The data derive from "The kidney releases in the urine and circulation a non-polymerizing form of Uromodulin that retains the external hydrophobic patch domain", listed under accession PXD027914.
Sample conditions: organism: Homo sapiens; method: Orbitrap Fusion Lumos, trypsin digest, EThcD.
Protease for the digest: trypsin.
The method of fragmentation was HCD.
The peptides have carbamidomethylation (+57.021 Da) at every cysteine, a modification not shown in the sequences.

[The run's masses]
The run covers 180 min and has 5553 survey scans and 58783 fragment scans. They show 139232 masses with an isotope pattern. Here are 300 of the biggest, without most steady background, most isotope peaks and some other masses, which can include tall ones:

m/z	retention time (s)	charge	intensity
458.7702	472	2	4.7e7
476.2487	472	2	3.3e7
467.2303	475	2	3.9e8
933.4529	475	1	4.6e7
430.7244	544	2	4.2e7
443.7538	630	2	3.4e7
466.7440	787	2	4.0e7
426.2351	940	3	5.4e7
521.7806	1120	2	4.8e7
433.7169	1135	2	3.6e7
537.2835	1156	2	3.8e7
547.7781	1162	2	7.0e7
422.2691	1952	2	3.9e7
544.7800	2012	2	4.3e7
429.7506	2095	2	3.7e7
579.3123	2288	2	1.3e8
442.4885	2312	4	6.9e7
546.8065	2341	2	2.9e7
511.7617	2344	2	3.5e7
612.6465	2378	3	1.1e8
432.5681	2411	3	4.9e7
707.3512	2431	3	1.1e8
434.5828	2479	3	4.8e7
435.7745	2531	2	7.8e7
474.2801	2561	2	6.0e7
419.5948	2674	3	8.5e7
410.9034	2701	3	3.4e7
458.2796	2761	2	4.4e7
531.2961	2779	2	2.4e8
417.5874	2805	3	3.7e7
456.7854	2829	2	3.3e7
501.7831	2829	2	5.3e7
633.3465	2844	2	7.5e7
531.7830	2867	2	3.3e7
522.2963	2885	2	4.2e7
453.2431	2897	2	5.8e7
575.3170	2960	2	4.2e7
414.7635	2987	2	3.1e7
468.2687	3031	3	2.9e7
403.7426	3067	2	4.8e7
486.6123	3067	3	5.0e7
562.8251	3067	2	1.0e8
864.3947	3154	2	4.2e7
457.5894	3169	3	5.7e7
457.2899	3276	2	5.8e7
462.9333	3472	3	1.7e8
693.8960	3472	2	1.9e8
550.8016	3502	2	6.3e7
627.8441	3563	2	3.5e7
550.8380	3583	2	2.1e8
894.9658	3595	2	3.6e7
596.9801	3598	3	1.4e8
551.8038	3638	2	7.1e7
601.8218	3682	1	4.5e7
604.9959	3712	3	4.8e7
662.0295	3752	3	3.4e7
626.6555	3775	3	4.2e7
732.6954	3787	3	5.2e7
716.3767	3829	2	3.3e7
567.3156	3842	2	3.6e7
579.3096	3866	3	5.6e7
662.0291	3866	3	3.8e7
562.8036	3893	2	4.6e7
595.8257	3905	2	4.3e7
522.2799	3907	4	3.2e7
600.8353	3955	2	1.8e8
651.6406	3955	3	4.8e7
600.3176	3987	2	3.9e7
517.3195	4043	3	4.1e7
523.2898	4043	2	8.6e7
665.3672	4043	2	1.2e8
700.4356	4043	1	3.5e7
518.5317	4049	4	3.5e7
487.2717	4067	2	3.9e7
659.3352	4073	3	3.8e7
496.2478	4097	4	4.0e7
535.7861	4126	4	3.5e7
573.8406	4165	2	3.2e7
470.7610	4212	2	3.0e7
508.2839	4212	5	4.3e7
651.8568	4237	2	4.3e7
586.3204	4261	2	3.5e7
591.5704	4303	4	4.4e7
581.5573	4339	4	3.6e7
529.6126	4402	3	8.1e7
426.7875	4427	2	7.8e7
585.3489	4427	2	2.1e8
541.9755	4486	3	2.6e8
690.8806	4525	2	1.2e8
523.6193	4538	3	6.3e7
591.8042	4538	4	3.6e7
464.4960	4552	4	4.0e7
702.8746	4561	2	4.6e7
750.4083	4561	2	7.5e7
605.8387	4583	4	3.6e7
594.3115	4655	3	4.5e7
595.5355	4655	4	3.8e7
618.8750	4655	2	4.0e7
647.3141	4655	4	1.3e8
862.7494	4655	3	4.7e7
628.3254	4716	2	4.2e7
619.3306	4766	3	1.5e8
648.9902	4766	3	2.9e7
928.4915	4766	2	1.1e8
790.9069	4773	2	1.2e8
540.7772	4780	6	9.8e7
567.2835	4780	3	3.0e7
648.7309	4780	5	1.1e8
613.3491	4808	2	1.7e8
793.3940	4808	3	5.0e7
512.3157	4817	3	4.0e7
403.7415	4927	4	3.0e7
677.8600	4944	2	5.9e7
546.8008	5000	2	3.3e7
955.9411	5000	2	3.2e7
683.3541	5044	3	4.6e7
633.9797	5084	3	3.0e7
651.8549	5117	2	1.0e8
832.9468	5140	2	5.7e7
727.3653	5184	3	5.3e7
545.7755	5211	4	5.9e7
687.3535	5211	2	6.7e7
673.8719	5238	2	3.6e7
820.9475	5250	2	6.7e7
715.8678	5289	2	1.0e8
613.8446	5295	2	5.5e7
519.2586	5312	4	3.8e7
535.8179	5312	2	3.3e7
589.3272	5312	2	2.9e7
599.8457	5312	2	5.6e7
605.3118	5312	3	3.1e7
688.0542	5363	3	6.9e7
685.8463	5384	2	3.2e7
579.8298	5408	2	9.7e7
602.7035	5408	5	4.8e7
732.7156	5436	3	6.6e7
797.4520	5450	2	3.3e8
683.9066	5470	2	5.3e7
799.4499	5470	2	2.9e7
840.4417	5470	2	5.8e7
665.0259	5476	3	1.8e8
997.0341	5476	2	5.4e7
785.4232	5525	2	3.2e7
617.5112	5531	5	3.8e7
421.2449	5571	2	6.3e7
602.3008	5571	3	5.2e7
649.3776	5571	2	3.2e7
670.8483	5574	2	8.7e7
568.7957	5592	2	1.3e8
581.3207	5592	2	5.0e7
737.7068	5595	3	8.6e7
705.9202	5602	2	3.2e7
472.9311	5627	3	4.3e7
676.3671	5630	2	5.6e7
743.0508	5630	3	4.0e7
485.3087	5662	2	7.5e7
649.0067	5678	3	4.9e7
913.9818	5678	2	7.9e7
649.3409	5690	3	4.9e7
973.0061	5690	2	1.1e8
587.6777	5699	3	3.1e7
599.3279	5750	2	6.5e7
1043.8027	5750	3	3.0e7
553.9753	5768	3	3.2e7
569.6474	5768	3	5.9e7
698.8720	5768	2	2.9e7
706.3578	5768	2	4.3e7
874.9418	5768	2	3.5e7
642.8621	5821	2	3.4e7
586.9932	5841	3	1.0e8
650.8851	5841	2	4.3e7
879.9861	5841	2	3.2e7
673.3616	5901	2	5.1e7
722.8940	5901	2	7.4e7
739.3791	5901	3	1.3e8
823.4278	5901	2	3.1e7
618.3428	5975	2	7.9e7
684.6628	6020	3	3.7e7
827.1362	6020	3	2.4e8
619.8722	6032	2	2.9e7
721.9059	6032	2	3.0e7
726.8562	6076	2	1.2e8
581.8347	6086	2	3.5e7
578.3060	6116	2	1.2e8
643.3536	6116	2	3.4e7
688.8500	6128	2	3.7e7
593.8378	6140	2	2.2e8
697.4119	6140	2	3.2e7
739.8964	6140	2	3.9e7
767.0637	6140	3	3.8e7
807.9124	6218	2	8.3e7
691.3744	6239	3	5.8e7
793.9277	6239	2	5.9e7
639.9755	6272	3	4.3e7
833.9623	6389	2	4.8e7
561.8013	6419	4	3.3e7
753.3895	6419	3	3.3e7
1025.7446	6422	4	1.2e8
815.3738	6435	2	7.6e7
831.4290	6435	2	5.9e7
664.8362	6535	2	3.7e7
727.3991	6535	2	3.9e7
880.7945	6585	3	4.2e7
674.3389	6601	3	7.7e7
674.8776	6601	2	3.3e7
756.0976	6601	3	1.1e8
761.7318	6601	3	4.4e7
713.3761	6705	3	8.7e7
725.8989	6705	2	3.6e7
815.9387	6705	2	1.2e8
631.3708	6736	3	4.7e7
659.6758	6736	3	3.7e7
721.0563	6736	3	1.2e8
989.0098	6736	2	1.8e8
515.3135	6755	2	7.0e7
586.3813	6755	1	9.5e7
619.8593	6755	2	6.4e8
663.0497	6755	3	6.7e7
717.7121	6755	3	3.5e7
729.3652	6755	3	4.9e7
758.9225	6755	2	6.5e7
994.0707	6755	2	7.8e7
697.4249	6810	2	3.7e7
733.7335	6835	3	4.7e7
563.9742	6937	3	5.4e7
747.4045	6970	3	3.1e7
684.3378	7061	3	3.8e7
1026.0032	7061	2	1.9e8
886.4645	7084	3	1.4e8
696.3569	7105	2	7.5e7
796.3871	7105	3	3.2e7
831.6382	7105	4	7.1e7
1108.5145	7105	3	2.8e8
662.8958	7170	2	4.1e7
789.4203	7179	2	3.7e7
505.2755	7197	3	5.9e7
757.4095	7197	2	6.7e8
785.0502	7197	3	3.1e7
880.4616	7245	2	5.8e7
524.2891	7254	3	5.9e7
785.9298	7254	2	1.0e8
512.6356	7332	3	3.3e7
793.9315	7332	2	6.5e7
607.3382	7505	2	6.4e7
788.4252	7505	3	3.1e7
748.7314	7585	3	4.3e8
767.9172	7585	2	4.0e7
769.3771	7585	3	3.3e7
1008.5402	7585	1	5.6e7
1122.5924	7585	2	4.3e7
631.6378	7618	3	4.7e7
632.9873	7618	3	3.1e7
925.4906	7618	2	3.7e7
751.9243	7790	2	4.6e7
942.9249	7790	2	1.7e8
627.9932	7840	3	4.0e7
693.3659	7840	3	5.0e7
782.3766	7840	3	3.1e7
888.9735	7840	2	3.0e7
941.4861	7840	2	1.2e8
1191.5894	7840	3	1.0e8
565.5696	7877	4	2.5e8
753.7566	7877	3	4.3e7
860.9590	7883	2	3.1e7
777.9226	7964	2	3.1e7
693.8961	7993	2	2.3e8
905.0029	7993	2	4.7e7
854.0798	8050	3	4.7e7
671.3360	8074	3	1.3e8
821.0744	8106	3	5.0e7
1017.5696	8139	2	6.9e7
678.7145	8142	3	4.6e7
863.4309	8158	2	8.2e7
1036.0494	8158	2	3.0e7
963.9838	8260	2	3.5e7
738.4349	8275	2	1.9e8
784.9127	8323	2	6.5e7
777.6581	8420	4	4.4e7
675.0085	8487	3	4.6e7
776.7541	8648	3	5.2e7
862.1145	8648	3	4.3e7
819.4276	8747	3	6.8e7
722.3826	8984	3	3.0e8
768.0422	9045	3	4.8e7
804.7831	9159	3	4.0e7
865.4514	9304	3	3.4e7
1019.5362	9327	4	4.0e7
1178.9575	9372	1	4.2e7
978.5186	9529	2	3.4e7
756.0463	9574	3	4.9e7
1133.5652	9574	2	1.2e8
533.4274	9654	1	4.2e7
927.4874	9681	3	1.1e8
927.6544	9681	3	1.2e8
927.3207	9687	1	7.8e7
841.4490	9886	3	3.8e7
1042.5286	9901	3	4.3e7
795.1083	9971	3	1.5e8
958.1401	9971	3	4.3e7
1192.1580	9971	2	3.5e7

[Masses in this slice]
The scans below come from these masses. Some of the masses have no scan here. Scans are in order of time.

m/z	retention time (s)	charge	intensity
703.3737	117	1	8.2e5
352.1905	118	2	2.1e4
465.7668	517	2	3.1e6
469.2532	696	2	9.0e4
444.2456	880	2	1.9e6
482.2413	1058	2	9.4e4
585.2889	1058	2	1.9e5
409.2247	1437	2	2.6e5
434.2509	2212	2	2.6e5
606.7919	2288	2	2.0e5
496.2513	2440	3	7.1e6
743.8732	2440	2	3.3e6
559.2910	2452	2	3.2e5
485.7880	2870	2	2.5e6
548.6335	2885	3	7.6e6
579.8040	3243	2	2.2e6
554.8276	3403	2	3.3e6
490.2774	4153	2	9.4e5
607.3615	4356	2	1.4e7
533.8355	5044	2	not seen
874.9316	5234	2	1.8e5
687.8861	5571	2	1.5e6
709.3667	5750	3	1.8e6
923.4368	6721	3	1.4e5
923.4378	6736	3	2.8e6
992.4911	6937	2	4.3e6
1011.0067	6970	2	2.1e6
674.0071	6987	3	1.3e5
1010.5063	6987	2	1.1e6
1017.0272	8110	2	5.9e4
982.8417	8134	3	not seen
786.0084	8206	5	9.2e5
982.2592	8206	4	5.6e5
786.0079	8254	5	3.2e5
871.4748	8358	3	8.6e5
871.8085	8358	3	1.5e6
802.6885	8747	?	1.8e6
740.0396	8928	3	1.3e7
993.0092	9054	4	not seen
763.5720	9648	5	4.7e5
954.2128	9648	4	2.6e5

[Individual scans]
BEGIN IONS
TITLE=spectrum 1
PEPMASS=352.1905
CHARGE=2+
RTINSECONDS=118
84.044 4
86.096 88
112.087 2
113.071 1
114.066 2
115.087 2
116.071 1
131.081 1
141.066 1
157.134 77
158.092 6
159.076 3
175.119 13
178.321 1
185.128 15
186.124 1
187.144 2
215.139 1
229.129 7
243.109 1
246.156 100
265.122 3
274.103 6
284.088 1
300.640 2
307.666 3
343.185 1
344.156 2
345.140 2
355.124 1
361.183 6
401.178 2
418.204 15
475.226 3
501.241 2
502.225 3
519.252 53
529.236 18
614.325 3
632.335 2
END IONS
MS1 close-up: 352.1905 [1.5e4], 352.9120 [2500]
Match: ALTGDAR [99%]
Fragment annotation:
mz,ion
86.096,L/I immonium
112.087,R-NH3 immonium
131.081,int(TG-CO)
141.066,int(TG-H2O)
157.134,a2+
158.092,y1-NH3+
159.076,int(TG)
175.119,y1+
185.128,b2+
187.144,int(LT-CO)
215.139,int(LT)
229.129,y2-NH3+
246.156,y2+
274.103,int(TGD)
307.666,y6-H2O++
343.185,precursor-H2O++
344.156,y3-NH3+
345.140,int(TGDA)
361.183,y3+
401.178,y4-NH3+
418.204,y4+
501.241,y5-H2O+
502.225,y5-NH3+
519.252,y5+
614.325,y6-H2O+
632.335,y6+

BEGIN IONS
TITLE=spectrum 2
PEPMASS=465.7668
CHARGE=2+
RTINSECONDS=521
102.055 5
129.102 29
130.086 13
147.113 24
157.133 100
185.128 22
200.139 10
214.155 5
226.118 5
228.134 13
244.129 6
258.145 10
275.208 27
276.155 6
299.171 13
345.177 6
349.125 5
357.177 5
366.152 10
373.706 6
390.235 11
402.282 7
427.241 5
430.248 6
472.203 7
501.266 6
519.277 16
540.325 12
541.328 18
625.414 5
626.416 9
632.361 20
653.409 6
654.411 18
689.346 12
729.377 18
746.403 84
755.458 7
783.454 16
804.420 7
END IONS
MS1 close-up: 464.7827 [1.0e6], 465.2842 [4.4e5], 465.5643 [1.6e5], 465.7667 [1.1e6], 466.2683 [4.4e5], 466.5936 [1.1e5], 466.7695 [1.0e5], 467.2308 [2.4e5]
Match: AINLEDKK [99%]
Fragment annotation:
mz,ion
102.055,E immonium
129.102,y1-H2O+
130.086,y1-NH3+
147.113,y1+
157.133,a2+
185.128,b2+
200.139,int(IN-CO)
228.134,int(IN)
244.129,int(DK)
275.208,y2+
299.171,b3+
357.177,int(NLE)
373.706,y6++
390.235,y3+
430.248,y7++
472.203,int(NLED)
501.266,y4-H2O+
519.277,y4+
632.361,y5+
729.377,y6-NH3+
746.403,y6+

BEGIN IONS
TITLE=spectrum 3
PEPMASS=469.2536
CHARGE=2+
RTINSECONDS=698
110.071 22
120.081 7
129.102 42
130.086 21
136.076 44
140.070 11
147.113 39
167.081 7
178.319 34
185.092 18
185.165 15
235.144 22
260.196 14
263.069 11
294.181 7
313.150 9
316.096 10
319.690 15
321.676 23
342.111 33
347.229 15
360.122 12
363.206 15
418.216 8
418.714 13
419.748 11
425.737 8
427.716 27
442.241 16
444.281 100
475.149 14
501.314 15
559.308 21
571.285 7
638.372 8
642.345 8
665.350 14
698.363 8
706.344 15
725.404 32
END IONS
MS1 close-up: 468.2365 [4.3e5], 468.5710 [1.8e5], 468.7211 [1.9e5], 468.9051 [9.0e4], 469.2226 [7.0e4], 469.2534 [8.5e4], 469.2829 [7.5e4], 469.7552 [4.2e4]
Match: SGKEELFK [90%]
Fragment annotation:
mz,ion
120.081,F immonium
129.102,y1-H2O+
130.086,y1-NH3+
147.113,y1+
294.181,y2+
425.737,y7++
665.350,y5+

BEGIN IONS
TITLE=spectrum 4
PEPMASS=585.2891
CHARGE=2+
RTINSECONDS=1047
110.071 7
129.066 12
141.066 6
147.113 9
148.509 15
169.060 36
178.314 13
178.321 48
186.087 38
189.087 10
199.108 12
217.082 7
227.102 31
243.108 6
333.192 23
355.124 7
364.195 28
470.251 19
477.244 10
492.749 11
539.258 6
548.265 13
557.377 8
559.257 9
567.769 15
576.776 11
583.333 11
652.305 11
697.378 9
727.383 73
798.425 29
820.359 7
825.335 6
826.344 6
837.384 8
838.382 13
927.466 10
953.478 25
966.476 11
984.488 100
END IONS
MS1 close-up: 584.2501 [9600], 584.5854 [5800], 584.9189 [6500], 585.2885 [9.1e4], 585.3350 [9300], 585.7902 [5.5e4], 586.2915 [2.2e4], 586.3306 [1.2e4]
Match: GQGETNLHWK [99%]
Fragment annotation:
mz,ion
110.071,H immonium
147.113,y1+
169.060,b2-NH3+
186.087,b2+
243.108,b3+
333.192,y2+
355.124,b4-NH3+
470.251,y3+
492.749,y8++
548.265,y9-NH3++
576.776,precursor-NH3++
583.333,y4+
697.378,y5+
798.425,y6+
820.359,b8-NH3+
837.384,b8+
927.466,y7+
966.476,y8-H2O+
984.488,y8+

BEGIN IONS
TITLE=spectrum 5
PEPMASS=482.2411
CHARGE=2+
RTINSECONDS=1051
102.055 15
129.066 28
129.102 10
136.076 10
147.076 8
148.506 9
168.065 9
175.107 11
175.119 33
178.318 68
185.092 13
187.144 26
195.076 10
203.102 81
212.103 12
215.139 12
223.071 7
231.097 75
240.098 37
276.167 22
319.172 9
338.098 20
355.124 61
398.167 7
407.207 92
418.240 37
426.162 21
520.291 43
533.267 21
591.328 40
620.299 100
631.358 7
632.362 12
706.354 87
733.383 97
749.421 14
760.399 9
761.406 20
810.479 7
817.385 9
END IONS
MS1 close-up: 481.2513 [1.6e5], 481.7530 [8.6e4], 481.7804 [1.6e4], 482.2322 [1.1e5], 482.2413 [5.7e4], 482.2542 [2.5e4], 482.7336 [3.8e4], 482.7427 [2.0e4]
Match: TEISDVSGR [99%]
Fragment annotation:
mz,ion
102.055,E immonium
175.119,y1+
203.102,a2+
231.097,b2+
319.172,y3+
418.240,y4+
533.267,y5+
620.299,y6+
733.383,y7+

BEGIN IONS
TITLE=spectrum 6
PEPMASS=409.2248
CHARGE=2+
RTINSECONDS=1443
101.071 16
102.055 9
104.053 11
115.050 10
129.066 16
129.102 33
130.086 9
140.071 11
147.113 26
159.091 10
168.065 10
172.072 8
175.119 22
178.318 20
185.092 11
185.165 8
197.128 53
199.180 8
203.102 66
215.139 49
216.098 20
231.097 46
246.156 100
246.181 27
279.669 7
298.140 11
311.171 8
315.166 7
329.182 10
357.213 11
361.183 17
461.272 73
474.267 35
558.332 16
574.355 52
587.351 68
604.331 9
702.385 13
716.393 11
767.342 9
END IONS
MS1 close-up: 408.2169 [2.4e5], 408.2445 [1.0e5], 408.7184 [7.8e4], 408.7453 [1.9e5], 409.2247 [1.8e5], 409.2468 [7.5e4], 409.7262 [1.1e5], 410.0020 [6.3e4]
Match: TEILDAR [99%]
Fragment annotation:
mz,ion
102.055,E immonium
175.119,y1+
203.102,a2+
231.097,b2+
246.156,y2+
361.183,y3+
474.267,y4+
587.351,y5+
716.393,y6+

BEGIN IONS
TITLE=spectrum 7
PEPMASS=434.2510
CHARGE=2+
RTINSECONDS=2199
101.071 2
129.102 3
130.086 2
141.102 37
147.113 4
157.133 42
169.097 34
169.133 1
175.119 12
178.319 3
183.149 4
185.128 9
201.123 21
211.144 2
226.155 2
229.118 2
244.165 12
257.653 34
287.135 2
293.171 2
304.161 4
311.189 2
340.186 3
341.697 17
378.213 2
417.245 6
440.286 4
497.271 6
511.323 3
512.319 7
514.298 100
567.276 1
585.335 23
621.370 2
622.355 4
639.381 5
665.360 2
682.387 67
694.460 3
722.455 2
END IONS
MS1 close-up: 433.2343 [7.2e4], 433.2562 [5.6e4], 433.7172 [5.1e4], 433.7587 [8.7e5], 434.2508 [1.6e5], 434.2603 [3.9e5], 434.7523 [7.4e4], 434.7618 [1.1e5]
Match: DIQAPVPK [90%]
Fragment annotation:
mz,ion
101.071,Q immonium
129.102,y1-H2O+
130.086,y1-NH3+
147.113,y1+
201.123,a2+
226.155,y2-H2O+
229.118,b2+
244.165,y2+
440.286,y4+
511.323,y5+
622.355,y6-NH3+
639.381,y6+

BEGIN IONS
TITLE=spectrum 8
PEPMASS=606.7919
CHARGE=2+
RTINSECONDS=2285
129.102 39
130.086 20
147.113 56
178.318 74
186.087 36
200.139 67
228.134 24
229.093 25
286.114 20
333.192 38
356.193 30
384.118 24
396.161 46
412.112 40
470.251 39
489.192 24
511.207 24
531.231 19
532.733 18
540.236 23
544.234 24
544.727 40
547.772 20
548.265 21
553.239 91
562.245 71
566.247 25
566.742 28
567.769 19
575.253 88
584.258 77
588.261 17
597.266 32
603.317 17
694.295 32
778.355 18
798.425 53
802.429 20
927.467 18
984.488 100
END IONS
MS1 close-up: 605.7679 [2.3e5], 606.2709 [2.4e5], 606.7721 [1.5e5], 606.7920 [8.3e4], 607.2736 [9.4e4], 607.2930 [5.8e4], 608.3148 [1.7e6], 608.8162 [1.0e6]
Compared with scan 4, the neutral mass is about 43.01 Da heavier. The peaks in common include scan 4's y1+, y2+, y3+, y6+, y7+ and y8+. Moved by the same mass: scan 4's b2+ to 229.093, b3+ to 286.114.
Match: (carb)-GQGETNLHWK [85%]
Fragment annotation:
mz,ion
129.102,y1-H2O+
130.086,y1-NH3+
147.113,y1+
229.093,b2+
286.114,b3+
333.192,y2+
470.251,y3+
547.772,y9-H2O++
548.265,y9-NH3++
798.425,y6+
927.467,y7+
984.488,y8+

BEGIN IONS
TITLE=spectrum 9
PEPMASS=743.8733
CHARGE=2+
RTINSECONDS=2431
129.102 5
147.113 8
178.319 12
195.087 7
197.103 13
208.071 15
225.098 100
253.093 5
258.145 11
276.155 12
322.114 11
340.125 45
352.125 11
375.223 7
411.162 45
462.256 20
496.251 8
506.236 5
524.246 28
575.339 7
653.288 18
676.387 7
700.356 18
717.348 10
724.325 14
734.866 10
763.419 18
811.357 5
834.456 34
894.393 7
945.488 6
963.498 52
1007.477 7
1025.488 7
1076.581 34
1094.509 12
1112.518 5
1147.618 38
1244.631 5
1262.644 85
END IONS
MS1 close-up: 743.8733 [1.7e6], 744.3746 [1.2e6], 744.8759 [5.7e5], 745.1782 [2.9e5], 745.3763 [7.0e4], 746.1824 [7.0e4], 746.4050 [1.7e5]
Match: SHDALEASTLSVEK [99%]
Fragment annotation:
mz,ion
129.102,y1-H2O+
147.113,y1+
197.103,a2+
225.098,b2+
253.093,int(HD)
258.145,y2-H2O+
276.155,y2+
322.114,b3-H2O+
340.125,b3+
375.223,y3+
411.162,b4+
462.256,y4+
496.251,a5+
506.236,b5-H2O+
524.246,b5+
575.339,y5+
653.288,b6+
676.387,y6+
700.356,y13++
724.325,b7+
734.866,precursor-H2O++
763.419,y7+
811.357,b8+
834.456,y8+
894.393,b9-H2O+
945.488,y9-H2O+
963.498,y9+
1007.477,b10-H2O+
1025.488,b10+
1076.581,y10+
1094.509,b11-H2O+
1112.518,b11+
1147.618,y11+
1244.631,y12-H2O+
1262.644,y12+

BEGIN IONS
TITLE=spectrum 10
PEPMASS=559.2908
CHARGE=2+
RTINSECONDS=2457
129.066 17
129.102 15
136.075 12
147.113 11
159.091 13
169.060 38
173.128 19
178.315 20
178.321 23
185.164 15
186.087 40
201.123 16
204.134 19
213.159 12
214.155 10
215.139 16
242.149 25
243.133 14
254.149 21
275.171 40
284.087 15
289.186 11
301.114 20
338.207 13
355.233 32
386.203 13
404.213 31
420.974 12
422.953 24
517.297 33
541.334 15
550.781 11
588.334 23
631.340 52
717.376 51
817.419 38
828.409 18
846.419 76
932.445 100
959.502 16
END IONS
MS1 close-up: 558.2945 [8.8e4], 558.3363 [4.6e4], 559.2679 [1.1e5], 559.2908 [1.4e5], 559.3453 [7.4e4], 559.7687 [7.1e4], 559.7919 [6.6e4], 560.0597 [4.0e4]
Match: ASLEEADLAAK [98%]
Fragment annotation:
mz,ion
129.102,y1-H2O+
147.113,y1+
201.123,y2-NH3+
254.149,b3-H2O+
289.186,y3+
517.297,y5+
550.781,precursor-NH3++
588.334,y6+
717.376,y7+
828.409,y8-H2O+
846.419,y8+
959.502,y9+
Likely interfering peptide: GQDWNLEAGK (2+, m/z 559.27): b2+ 186.087, y2+ 204.134, y3+ 275.171, b3+ 301.114, y4+ 404.213, y6+ 631.340, y7+ 817.419, y8+ 932.445

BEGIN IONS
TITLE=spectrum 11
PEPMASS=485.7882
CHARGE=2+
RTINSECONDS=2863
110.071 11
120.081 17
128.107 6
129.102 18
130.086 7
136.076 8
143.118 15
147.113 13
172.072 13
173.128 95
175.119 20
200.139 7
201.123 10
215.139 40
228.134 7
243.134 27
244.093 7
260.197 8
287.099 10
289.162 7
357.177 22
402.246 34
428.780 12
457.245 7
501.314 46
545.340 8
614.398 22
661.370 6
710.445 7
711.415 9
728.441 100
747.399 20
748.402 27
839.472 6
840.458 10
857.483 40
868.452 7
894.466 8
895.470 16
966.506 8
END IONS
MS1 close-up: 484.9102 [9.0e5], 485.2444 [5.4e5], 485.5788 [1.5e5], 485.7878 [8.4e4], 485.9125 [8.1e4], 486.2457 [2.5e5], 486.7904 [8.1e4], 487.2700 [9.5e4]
Match: IENLVLNR [99%]
Fragment annotation:
mz,ion
175.119,y1+
200.139,int(NL-CO)
215.139,a2+
228.134,int(NL)
243.134,b2+
244.093,int(EN)
289.162,y2+
357.177,b3+
402.246,y3+
501.314,y4+
614.398,y5+
711.415,y6-NH3+
728.441,y6+
839.472,y7-H2O+
840.458,y7-NH3+
857.483,y7+

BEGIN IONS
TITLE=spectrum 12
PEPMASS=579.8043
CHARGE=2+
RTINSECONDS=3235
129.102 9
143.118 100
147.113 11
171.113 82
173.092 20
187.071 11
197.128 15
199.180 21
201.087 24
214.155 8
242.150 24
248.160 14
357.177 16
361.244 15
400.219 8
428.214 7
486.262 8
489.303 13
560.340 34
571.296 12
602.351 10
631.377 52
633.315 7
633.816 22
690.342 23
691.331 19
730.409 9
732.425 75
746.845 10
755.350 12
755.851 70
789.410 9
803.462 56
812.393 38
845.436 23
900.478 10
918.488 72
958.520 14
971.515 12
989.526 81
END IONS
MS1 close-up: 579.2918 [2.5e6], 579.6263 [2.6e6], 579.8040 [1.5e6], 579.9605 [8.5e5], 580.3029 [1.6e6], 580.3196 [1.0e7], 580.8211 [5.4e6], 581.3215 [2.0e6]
Match: AELDQAEAALK [90%]
Fragment annotation:
mz,ion
129.102,y1-H2O+
147.113,y1+
173.092,a2+
201.087,b2+
571.296,precursor-NH3++
602.351,y6+
730.409,y7+
845.436,y8+
958.520,y9+
Likely interfering peptide: GLADATAAQLTK (2+, m/z 580.32): b2+ 171.113, b3+ 242.150, y2+ 248.160, b4+ 357.177, y3+ 361.244, b5+ 428.214, y4+ 489.303, y5+ 560.340, y6+ 631.377, y7+ 732.425, y8+ 803.462, y9+ 918.488, y10+ 989.526

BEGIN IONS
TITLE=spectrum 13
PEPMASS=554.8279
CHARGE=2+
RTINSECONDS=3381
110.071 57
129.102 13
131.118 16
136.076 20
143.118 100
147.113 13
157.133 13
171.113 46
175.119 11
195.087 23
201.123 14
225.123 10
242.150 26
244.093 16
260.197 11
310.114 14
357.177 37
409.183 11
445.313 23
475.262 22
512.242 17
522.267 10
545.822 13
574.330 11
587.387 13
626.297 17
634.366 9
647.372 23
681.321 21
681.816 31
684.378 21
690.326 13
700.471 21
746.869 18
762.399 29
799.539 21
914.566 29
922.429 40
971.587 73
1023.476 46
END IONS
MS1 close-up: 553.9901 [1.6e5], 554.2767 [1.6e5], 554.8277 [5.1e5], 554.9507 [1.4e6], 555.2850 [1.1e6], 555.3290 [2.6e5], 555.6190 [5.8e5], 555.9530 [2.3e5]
Match: HGDVLIVSLR [99%]
Fragment annotation:
mz,ion
110.071,H immonium
175.119,y1+
195.087,b2+
310.114,b3+
409.183,b4+
522.267,b5+
545.822,precursor-H2O++
587.387,y5+
700.471,y6+
799.539,y7+
914.566,y8+
971.587,y9+

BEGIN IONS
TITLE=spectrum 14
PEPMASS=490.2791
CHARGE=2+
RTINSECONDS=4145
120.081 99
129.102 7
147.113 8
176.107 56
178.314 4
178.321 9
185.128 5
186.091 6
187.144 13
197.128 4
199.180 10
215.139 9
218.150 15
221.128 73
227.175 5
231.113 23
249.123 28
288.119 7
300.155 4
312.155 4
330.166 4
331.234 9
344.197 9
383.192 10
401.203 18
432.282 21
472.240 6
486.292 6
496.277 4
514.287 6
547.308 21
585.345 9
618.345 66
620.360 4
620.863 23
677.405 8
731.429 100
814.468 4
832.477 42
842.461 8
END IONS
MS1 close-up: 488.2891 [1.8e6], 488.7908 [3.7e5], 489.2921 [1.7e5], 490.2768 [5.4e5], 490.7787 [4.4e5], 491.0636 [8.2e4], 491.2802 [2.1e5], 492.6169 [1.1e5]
Match: FTLADTLAK [99%]
Fragment annotation:
mz,ion
120.081,F immonium
129.102,y1-H2O+
147.113,y1+
185.128,int(LA)
187.144,int(TL-CO)
197.128,int(TL-H2O)
215.139,int(TL)
218.150,y2+
221.128,a2+
231.113,b2-H2O+
249.123,b2+
288.119,int(ADT)
300.155,int(LAD)
312.155,int(DTL-H2O)
330.166,int(DTL)
331.234,y3+
344.197,b3-H2O+
401.203,int(TLAD)
432.282,y4+
547.308,y5+
618.345,y6+
731.429,y7+
814.468,y8-H2O+
832.477,y8+

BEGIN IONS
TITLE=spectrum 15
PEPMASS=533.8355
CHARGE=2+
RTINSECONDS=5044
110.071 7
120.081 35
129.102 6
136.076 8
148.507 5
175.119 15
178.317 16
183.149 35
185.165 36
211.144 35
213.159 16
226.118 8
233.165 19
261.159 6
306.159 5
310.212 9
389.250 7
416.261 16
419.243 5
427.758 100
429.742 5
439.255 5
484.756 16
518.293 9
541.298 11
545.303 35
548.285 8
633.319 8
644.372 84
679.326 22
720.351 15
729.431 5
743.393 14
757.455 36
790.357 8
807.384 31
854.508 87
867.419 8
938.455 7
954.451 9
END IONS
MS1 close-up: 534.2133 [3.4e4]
Match: VLPLVEAVAR [99%]
Fragment annotation:
mz,ion
175.119,y1+
183.149,int(LP-CO)
185.165,a2+
211.144,int(LP)
213.159,b2+
310.212,b3+
416.261,y4+
419.243,y8-NH3++
427.758,y8++
439.255,int(PLVE)
545.303,y5+
644.372,y6+
757.455,y7+
854.508,y8+

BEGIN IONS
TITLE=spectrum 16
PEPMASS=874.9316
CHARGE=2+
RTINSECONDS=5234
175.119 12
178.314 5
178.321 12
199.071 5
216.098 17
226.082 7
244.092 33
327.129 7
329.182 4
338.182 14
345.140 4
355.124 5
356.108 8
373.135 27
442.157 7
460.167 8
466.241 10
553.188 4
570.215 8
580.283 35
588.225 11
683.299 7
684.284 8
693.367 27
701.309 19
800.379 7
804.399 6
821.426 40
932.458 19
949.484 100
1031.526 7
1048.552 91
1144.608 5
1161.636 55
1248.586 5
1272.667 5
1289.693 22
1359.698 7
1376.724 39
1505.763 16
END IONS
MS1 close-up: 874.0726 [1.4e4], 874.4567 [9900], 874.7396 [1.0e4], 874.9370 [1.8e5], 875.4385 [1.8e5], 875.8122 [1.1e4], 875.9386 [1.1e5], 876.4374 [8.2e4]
Match: NEESQLVQQINQYR [99%]
Fragment annotation:
mz,ion
175.119,y1+
216.098,a2+
226.082,b2-H2O+
244.092,b2+
329.182,int(SQL)
338.182,y2+
345.140,a3+
355.124,b3-H2O+
356.108,b3-NH3+
373.135,b3+
442.157,b4-H2O+
460.167,b4+
466.241,y3+
570.215,b5-H2O+
580.283,y4+
588.225,b5+
683.299,b6-H2O+
684.284,b6-NH3+
693.367,y5+
701.309,b6+
800.379,b7+
804.399,y6-NH3+
821.426,y6+
932.458,y7-NH3+
949.484,y7+
1031.526,y8-NH3+
1048.552,y8+
1144.608,y9-NH3+
1161.636,y9+
1272.667,y10-NH3+
1289.693,y10+
1359.698,y11-NH3+
1376.724,y11+
1505.763,y12+

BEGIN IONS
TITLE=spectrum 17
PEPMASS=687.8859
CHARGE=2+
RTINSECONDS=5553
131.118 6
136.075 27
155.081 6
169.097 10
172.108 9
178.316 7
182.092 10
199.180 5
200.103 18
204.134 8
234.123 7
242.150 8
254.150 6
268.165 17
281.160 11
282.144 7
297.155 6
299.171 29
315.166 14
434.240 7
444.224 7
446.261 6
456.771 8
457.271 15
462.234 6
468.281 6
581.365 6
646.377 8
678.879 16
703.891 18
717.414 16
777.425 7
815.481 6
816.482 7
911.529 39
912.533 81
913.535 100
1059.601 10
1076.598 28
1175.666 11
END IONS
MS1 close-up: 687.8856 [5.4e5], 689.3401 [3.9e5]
Match: QAVYPVASLIEGK [99%]
Fragment annotation:
mz,ion
136.075,Y immonium
172.108,a2+
182.092,b2-H2O+
200.103,b2+
204.134,y2+
268.165,int(PVA)
281.160,b3-H2O+
282.144,b3-NH3+
299.171,b3+
315.166,y3-H2O+
434.240,a4+
444.224,b4-H2O+
446.261,y4+
457.271,y9++
462.234,b4+
468.281,int(PVASL)
581.365,int(PVASLI)
646.377,y6+
678.879,precursor-H2O++
717.414,y7+
816.482,y8+
913.535,y9+
1076.598,y10+
1175.666,y11+

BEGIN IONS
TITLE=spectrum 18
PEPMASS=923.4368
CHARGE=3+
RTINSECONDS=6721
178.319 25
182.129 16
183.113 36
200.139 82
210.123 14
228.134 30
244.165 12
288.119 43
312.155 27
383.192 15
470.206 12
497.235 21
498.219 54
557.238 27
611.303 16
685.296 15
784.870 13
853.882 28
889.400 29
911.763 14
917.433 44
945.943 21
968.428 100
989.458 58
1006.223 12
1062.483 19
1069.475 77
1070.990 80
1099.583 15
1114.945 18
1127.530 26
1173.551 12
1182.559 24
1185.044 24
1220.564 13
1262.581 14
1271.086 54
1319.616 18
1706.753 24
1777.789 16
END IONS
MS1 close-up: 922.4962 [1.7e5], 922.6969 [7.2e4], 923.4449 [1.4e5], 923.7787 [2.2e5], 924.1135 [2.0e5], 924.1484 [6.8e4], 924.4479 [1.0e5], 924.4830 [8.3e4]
Match: QVTADIYSLAGTNDHITPWQSCYK [99%]
Fragment annotation:
mz,ion
200.139,a2+
210.123,b2-H2O+
228.134,b2+
288.119,int(TAD)
312.155,b3-NH3+
383.192,b4-NH3+
470.206,y3+
497.235,b5-H2O+
498.219,b5-NH3+
557.238,y4+
611.303,b6-NH3+
685.296,y5+
784.870,b15-H2O++
853.882,y14++
889.400,y15++
917.433,precursor-H2O+++
945.943,y16++
968.428,y7+
989.458,y17++
1062.483,y18-NH3++
1069.475,y8+
1070.990,y18++
1127.530,y19++
1182.559,y9+
1185.044,y20++
1220.564,y21++
1262.581,y22-NH3++
1271.086,y22++
1319.616,y10+
1706.753,y14+
1777.789,y15+

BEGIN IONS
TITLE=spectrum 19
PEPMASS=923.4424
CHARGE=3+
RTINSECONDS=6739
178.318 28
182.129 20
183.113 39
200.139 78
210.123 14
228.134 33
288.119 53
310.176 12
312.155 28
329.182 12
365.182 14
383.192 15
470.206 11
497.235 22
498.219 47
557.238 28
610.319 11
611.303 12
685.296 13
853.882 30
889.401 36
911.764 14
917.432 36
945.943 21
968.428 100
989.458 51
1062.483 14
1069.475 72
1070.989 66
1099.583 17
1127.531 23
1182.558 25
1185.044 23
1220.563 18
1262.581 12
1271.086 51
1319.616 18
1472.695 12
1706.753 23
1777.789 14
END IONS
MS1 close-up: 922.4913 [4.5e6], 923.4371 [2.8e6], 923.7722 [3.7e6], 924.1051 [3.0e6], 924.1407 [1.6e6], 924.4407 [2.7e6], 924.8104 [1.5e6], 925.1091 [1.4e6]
The same precursor as scan 18 and at about the same time. The peaks in common include that scan's y15++, y16++, y17++, y18++, y19++, y20++, y21++ and y22++.
Match: QVTADIYSLAGTNDHITPWQSCYK [99%]
Fragment annotation:
mz,ion
200.139,a2+
210.123,b2-H2O+
228.134,b2+
288.119,int(TAD)
310.176,y2+
312.155,b3-NH3+
329.182,b3+
383.192,b4-NH3+
470.206,y3+
497.235,b5-H2O+
498.219,b5-NH3+
557.238,y4+
610.319,b6-H2O+
611.303,b6-NH3+
685.296,y5+
853.882,y14++
889.401,y15++
917.432,precursor-H2O+++
945.943,y16++
968.428,y7+
989.458,y17++
1062.483,y18-NH3++
1069.475,y8+
1070.989,y18++
1127.531,y19++
1182.558,y9+
1185.044,y20++
1220.563,y21++
1262.581,y22-NH3++
1271.086,y22++
1319.616,y10+
1706.753,y14+
1777.789,y15+

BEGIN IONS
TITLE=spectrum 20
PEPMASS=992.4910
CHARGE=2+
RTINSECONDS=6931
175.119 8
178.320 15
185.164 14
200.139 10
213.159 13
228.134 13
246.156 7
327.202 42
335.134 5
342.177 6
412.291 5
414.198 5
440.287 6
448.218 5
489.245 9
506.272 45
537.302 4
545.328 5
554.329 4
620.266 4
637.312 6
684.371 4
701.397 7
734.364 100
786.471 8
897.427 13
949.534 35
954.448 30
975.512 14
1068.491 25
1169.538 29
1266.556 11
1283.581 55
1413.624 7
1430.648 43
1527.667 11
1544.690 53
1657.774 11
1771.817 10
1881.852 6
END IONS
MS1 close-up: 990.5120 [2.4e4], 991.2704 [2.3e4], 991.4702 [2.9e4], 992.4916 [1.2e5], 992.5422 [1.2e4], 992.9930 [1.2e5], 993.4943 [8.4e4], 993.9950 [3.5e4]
Match: IVNLNFNTNGYPMPYAR [99%]
Fragment annotation:
mz,ion
175.119,y1+
185.164,a2+
200.139,int(NL-CO)
213.159,b2+
228.134,int(NL)
246.156,y2+
327.202,b3+
335.134,int(NGY)
342.177,int(NLN)
412.291,a4+
440.287,b4+
489.245,y4-NH3+
506.272,y4+
537.302,b5-NH3+
554.329,b5+
637.312,y5+
684.371,b6-NH3+
701.397,b6+
734.364,y6+
897.427,y7+
954.448,y8+
1068.491,y9+
1169.538,y10+
1266.556,y11-NH3+
1283.581,y11+
1413.624,y12-NH3+
1430.648,y12+
1527.667,y13-NH3+
1544.690,y13+
1657.774,y14+
1771.817,y15+

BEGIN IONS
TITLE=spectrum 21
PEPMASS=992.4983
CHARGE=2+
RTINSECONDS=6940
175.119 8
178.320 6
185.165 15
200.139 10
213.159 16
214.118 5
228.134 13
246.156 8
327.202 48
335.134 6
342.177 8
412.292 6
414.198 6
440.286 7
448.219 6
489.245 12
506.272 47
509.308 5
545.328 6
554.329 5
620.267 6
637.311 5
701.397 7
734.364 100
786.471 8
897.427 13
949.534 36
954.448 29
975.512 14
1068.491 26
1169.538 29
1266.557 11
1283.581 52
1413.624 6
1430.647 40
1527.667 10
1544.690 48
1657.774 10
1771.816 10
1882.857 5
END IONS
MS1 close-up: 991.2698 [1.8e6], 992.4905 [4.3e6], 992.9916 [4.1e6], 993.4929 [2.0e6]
The same precursor as scan 20 and at about the same time. Shared peaks include that scan's y8+, y9+, y10+, y11+, y12+, y13+, y14+ and y15+.
Match: IVNLNFNTNGYPMPYAR [90%]
Fragment annotation:
mz,ion
175.119,y1+
185.165,a2+
200.139,int(NL-CO)
213.159,b2+
214.118,int(VN)
228.134,int(NL)
246.156,y2+
327.202,b3+
335.134,int(NGY)
342.177,int(NLN)
412.292,a4+
440.286,b4+
489.245,y4-NH3+
506.272,y4+
554.329,b5+
637.311,y5+
701.397,b6+
734.364,y6+
897.427,y7+
954.448,y8+
1068.491,y9+
1169.538,y10+
1266.557,y11-NH3+
1283.581,y11+
1413.624,y12-NH3+
1430.647,y12+
1527.667,y13-NH3+
1544.690,y13+
1657.774,y14+
1771.816,y15+

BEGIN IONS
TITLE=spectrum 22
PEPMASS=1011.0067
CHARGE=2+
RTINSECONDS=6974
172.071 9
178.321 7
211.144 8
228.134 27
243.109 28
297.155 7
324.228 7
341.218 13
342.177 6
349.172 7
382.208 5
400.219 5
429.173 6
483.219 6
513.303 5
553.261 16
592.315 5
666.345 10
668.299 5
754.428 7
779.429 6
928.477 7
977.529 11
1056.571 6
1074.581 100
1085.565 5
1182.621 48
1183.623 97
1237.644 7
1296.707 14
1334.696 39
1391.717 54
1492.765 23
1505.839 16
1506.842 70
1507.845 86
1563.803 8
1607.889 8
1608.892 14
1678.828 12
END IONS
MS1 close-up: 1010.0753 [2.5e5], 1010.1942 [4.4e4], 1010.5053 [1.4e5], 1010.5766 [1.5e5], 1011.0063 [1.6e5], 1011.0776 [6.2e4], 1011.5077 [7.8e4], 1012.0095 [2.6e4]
Match: GNAVDATGPYPPTLLGFSDK selected as M+1 [99%]
Fragment annotation:
mz,ion
172.071,b2+
243.109,b3+
342.177,b4+
349.172,y3+
553.261,y5+
666.345,y6+
668.299,b8-H2O+
779.429,y7+
977.529,y9+
1056.571,y10-H2O+
1074.581,y10+
1237.644,y11+
1334.696,y12+
1391.717,y13+
1492.765,y14+
1563.803,y15+
1678.828,y16+

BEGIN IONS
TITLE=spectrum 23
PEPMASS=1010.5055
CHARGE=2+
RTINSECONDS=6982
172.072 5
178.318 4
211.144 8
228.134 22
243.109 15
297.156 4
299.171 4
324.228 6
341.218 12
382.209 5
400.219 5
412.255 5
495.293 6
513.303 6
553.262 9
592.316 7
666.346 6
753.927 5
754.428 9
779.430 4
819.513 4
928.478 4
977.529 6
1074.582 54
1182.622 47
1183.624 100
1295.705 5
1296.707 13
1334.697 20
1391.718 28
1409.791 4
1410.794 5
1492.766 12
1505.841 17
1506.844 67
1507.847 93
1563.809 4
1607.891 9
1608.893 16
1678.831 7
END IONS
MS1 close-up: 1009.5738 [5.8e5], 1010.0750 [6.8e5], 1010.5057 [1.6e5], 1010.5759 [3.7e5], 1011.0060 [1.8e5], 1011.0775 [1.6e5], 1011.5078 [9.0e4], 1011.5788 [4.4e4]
Match: GNAVDATGPYPPTLLGFSDK [99%]
Fragment annotation:
mz,ion
172.072,b2+
243.109,b3+
553.262,y5+
666.346,y6+
779.430,y7+
977.529,y9+
1074.582,y10+
1334.697,y12+
1391.718,y13+
1492.766,y14+
1563.809,y15+
1678.831,y16+
Likely interfering peptide: LNLATPLLPQEVQQQGIR (2+, m/z 1009.57): b2+ 228.134, b3+ 341.218, b4+ 412.255, b5+ 513.303, y10+ 1182.622, y11+ 1295.705, y13+ 1505.841

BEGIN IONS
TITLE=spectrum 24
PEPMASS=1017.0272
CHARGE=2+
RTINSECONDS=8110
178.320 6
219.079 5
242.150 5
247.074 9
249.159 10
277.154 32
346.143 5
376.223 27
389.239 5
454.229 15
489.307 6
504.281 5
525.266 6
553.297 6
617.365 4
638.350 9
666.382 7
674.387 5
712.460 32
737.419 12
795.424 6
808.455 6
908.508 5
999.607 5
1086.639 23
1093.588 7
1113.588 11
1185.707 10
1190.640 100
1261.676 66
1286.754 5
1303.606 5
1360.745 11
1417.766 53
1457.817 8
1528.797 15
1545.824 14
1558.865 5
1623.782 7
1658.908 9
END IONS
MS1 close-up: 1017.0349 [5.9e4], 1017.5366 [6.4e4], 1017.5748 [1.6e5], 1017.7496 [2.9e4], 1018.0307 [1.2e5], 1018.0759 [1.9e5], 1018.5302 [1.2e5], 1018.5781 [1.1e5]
Match: DMVETGNTVSSSIPLLLEK [99%]
Fragment annotation:
mz,ion
219.079,a2+
247.074,b2+
346.143,b3+
389.239,y3+
712.460,y6+
999.607,y9+
1086.639,y10+
1185.707,y11+
1286.754,y12+
1457.817,y14+
1558.865,y15+
Likely interfering peptide: YLVLQGVAPGQLELVSYGK (2+, m/z 1017.57): b2+ 277.154, b3+ 376.223, y4+ 454.229, b4+ 489.307, y5+ 553.297, b5+ 617.365, y6+ 666.382, b6+ 674.387, y7+ 795.424, y8+ 908.508, y10+ 1093.588, y11+ 1190.640, y12+ 1261.676, y13+ 1360.745, y14+ 1417.766, y15+ 1545.824, y16+ 1658.908

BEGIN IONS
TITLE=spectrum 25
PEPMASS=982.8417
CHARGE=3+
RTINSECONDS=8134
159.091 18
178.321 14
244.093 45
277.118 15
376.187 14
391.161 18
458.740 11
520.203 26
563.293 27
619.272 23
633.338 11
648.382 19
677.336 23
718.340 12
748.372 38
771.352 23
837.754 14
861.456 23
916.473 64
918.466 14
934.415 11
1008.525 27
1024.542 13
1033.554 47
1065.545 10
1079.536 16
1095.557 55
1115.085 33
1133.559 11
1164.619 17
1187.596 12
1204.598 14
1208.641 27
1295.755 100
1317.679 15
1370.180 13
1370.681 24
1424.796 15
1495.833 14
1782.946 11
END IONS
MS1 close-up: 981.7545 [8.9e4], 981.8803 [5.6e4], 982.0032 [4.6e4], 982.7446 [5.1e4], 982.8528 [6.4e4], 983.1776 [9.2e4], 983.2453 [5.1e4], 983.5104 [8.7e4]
Match: EKEITGLATLQ(deam)EAGPAQLSFLANPQYR [45%]; else EKEITGLATLQEAGPAQ(deam)LSFLANPQYR [35%]; else EKEITGLATLQEAGPAQLSFLANPQYR selected as M+1 [10%]
Fragment annotation, taking the likeliest candidate:
mz,ion
563.293,y4+
677.336,y5+
748.372,y6+
861.456,y7+
1008.525,y8+
1095.557,y9+
1208.641,y10+
Likely interfering peptide: DQFEVVYPSVSAEAEPPVSVVDKVVEK (3+, m/z 982.84): b2+ 244.093, b3+ 391.161, b4+ 520.203, b5+ 619.272, b6+ 718.340, y12+ 1295.755, y13+ 1424.796, y14+ 1495.833, y17+ 1782.946

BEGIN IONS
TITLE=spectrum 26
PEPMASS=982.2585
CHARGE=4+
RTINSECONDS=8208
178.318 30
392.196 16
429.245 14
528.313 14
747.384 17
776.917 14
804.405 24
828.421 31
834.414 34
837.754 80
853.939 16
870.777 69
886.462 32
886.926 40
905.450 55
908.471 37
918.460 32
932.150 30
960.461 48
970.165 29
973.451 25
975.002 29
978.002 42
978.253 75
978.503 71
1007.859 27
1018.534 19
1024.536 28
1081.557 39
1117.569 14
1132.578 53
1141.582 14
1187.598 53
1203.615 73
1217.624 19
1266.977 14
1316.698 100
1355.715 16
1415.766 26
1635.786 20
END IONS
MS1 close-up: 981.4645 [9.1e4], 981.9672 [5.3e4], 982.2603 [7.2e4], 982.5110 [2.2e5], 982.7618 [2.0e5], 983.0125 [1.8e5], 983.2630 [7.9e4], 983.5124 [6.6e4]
Match: KGSGVVTAADIQLDHDVEIVNPDHVIANLASNGALNMK [99%]
Fragment annotation:
mz,ion
392.196,y3+
429.245,b5+
528.313,b6+
747.384,y7+
776.917,y15++
804.405,b16++
834.414,y8+
837.754,b24+++
853.939,b17++
870.777,b25+++
886.462,b10+
905.450,y9+
908.471,b26+++
918.460,b18++
932.150,b27+++
970.165,b28+++
975.002,b19++
978.002,precursor-NH3++++
978.253,precursor-NH3++++ iso1
978.503,precursor-NH3++++ iso2
1007.859,b29+++
1018.534,y10+
1024.536,b20++
1081.557,b21++
1117.569,b33+++
1132.578,y11+
1187.598,b23++
1203.615,y12+
1217.624,y23++
1316.698,y13+
1355.715,b14+
1415.766,y14+

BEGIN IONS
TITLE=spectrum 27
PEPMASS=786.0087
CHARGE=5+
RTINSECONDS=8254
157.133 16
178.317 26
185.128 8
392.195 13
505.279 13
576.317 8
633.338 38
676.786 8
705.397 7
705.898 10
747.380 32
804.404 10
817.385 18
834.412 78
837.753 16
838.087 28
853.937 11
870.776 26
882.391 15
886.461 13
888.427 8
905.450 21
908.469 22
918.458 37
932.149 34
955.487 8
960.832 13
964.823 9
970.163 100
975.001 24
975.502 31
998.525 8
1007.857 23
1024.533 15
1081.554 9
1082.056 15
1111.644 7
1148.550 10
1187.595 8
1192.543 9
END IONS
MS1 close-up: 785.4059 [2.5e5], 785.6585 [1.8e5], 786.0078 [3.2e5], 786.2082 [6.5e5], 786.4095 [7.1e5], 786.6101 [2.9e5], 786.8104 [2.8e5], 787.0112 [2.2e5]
The same neutral mass as scan 26, in a different charge state. Shared peaks include that scan's b26+++, b27+++, b28+++, b29+++, y3+, y7+, y8+ and y9+.
Match: KGSGVVTAADIQLDHDVEIVNPDHVIANLASNGALNMK [99%]
Fragment annotation:
mz,ion
157.133,int(IA-CO)
185.128,int(IA)
392.195,y3+
505.279,y4+
576.317,y5+
633.338,y6+
747.380,y7+
804.404,b16++
817.385,y8-NH3+
834.412,y8+
837.753,b24+++
838.087,b24+++ iso1
853.937,b17++
870.776,b25+++
886.461,b10+
888.427,y9-NH3+
905.450,y9+
908.469,b26+++
918.458,b18++
932.149,b27+++
970.163,b28+++
975.001,b19++
975.502,b19++ iso1
1007.857,b29+++
1024.533,b20++
1081.554,b21++
1082.056,b21++ iso1
1187.595,b23++

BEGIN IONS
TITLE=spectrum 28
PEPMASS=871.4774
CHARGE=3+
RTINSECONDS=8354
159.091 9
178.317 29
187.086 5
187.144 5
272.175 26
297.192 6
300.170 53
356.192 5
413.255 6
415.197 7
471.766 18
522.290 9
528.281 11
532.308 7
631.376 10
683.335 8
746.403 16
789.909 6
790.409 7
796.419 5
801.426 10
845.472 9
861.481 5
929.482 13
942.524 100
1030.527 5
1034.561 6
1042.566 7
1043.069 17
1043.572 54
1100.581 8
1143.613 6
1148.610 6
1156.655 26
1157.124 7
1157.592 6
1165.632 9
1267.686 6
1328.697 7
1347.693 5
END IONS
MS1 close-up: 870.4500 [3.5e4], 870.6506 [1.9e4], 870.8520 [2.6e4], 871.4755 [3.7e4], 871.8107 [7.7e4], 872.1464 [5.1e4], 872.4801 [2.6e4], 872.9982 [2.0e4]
Match: IWLDPAKLNNYQLTPVDVSNAIK [99%]
Fragment annotation:
mz,ion
159.091,W immonium
272.175,a2+
297.192,int(PAK)
300.170,b2+
413.255,b3+
415.197,int(WLD)
471.766,y9++
522.290,y10++
528.281,b4+
532.308,y5+
631.376,y6+
746.403,y7+
845.472,y8+
942.524,y9+
1034.561,b9-NH3+
1043.069,y19++
1043.572,y10+
1100.581,y20++
1148.610,b10-NH3+
1156.655,y11+
1157.124,y21++
1165.632,b10+
1267.686,y12-NH3+
1328.697,b11+

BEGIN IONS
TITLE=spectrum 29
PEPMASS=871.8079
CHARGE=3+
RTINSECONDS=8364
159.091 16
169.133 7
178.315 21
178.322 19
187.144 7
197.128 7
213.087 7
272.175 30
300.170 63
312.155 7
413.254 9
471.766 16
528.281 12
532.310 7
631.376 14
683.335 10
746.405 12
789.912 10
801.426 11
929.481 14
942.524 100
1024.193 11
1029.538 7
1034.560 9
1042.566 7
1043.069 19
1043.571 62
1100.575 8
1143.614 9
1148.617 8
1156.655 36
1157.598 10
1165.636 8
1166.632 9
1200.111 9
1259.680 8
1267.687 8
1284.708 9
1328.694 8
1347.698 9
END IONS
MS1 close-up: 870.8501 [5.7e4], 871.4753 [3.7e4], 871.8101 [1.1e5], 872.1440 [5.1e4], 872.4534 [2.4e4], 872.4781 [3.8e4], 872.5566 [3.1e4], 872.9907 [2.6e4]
Match: IWLDPAKLNNYQLTPVDVSNAIK selected as M+1 [99%]
Fragment annotation:
mz,ion
159.091,W immonium
169.133,int(PV-CO)
197.128,int(PV)
213.087,int(DP)
272.175,a2+
300.170,b2+
312.155,int(PVD)
413.254,b3+
471.766,y9++
528.281,b4+
532.310,y5+
631.376,y6+
746.405,y7+
942.524,y9+
1034.560,b9-NH3+
1043.069,y19++
1043.571,y10+
1100.575,y20++
1148.617,b10-NH3+
1156.655,y11+
1165.636,b10+
1166.632,b10+ iso1
1267.687,y12-NH3+
1284.708,y12+
1328.694,b11+

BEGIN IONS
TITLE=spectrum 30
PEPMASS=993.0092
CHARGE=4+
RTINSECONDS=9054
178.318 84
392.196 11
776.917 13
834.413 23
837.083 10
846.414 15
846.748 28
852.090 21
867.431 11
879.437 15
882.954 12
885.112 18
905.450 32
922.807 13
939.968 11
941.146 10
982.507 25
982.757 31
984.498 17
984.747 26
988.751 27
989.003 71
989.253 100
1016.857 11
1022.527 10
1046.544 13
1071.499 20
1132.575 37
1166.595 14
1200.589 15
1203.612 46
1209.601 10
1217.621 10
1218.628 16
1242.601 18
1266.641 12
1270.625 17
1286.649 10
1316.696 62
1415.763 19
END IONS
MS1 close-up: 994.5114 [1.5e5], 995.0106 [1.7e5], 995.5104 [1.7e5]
Match: (carb)-KGSGVVTAADIQLDHDVEIVNPDHVIANLASNGALNMK [25%]
Fragment annotation:
mz,ion
392.196,y3+
776.917,y15++
834.413,y8+
852.090,b24+++
882.954,y17++
885.112,b25+++
905.450,y9+
922.807,b26+++
939.968,b18++
984.498,b28+++
988.751,precursor-NH3++++
989.003,precursor-NH3++++ iso1
989.253,precursor-NH3++++ iso2
1132.575,y11+
1166.595,y33+++
1200.589,b23-NH3++
1203.612,y12+
1217.621,y23++
1218.628,y35+++
1266.641,y37+++
1316.696,y13+
1415.763,y14+

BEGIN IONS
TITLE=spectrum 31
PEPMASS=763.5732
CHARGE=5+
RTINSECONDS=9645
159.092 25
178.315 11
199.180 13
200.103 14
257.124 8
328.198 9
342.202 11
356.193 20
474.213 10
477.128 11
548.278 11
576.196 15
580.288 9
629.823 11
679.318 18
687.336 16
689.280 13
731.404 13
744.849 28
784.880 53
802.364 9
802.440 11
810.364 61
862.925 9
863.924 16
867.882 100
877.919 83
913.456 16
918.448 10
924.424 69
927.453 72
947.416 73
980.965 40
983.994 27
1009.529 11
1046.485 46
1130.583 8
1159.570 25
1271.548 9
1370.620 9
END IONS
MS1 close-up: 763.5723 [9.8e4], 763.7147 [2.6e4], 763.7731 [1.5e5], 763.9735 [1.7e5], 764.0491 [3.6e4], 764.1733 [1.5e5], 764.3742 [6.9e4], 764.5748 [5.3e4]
Match: AQGVKPLGEEGKGDSDWVLLDMDDVIVHMMTSNAR [99%]
Fragment annotation:
mz,ion
159.092,W immonium
200.103,b2+
257.124,b3+
328.198,a4+
342.202,int(LLD)
356.193,b4+
474.213,y8++
477.128,int(DMDD)
548.278,y5+
580.288,y10++
629.823,y11++
679.318,y6+
687.336,y12++
744.849,y13++
784.880,b16++
810.364,y7+
867.882,y15++
877.919,b17++
918.448,b18-H2O++
924.424,y16++
927.453,b18++
947.416,y8+
980.965,y17++
983.994,b19++
1009.529,b10+
1046.485,y9+
1159.570,y10+

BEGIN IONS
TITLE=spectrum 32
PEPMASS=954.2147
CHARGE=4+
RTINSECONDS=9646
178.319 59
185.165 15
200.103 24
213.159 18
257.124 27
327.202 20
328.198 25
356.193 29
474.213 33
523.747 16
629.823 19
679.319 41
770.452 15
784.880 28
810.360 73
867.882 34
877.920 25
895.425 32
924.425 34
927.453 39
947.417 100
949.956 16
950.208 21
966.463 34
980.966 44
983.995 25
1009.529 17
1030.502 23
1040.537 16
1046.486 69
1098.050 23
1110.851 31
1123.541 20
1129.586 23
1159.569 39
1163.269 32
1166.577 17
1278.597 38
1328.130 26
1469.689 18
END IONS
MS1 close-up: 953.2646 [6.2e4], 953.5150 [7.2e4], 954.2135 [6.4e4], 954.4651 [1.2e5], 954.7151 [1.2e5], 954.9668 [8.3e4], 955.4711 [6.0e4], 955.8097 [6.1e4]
Same neutral mass as scan 31, at another charge and at about the same time. Recurring here: scan 31's y8+, y8++, y9+, y10+, y11++, y15++, y16++ and y17++.
Match: AQGVKPLGEEGKGDSDWVLLDMDDVIVHMMTSNAR [99%]
Fragment annotation:
mz,ion
185.165,int(VL-CO)
200.103,b2+
213.159,int(VL)
257.124,b3+
328.198,a4+
356.193,b4+
474.213,y8++
523.747,y9++
629.823,y11++
679.319,y6+
784.880,b16++
810.360,y7+
867.882,y15++
877.920,b17++
924.425,y16++
927.453,b18++
947.417,y8+
949.956,precursor-NH3++++
950.208,precursor-NH3++++ iso1
980.966,y17++
983.995,b19++
1009.529,b10+
1030.502,y18++
1040.537,b20++
1046.486,y9+
1098.050,b21++
1110.851,y30+++
1123.541,y19++
1159.569,y10+
1278.597,b24++
1328.130,b25++

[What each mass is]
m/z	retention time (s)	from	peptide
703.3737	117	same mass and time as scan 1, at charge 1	ALTGDAR
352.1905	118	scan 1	ALTGDAR
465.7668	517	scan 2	AINLEDKK
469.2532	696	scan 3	SGKEELFK
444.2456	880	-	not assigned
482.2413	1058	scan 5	TEISDVSGR
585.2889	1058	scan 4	GQGETNLHWK
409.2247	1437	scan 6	TEILDAR
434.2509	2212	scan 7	DIQAPVPK
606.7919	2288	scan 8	(carb)-GQGETNLHWK
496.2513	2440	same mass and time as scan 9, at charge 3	SHDALEASTLSVEK
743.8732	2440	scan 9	SHDALEASTLSVEK
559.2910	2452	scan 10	ASLEEADLAAK
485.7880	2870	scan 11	IENLVLNR
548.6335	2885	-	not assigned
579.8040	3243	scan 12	AELDQAEAALK
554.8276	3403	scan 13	HGDVLIVSLR
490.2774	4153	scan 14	FTLADTLAK
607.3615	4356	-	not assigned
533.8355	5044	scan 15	VLPLVEAVAR
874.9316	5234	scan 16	NEESQLVQQINQYR
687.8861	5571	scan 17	QAVYPVASLIEGK
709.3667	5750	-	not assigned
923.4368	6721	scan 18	QVTADIYSLAGTNDHITPWQSCYK
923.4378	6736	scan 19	QVTADIYSLAGTNDHITPWQSCYK
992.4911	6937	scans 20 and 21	IVNLNFNTNGYPMPYAR
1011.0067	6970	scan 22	GNAVDATGPYPPTLLGFSDK selected as M+1
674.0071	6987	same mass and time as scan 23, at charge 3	GNAVDATGPYPPTLLGFSDK
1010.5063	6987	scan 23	GNAVDATGPYPPTLLGFSDK
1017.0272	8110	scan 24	DMVETGNTVSSSIPLLLEK
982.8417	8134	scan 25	EKEITGLATLQ(deam)EAGPAQLSFLANPQYR (uncertain)
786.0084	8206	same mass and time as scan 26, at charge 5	KGSGVVTAADIQLDHDVEIVNPDHVIANLASNGALNMK
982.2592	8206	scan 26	KGSGVVTAADIQLDHDVEIVNPDHVIANLASNGALNMK
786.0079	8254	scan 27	KGSGVVTAADIQLDHDVEIVNPDHVIANLASNGALNMK
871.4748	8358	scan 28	IWLDPAKLNNYQLTPVDVSNAIK
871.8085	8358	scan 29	IWLDPAKLNNYQLTPVDVSNAIK selected as M+1
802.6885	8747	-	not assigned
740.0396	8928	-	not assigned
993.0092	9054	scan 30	(carb)-KGSGVVTAADIQLDHDVEIVNPDHVIANLASNGALNMK (only a guess)
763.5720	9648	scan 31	AQGVKPLGEEGKGDSDWVLLDMDDVIVHMMTSNAR
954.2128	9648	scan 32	AQGVKPLGEEGKGDSDWVLLDMDDVIVHMMTSNAR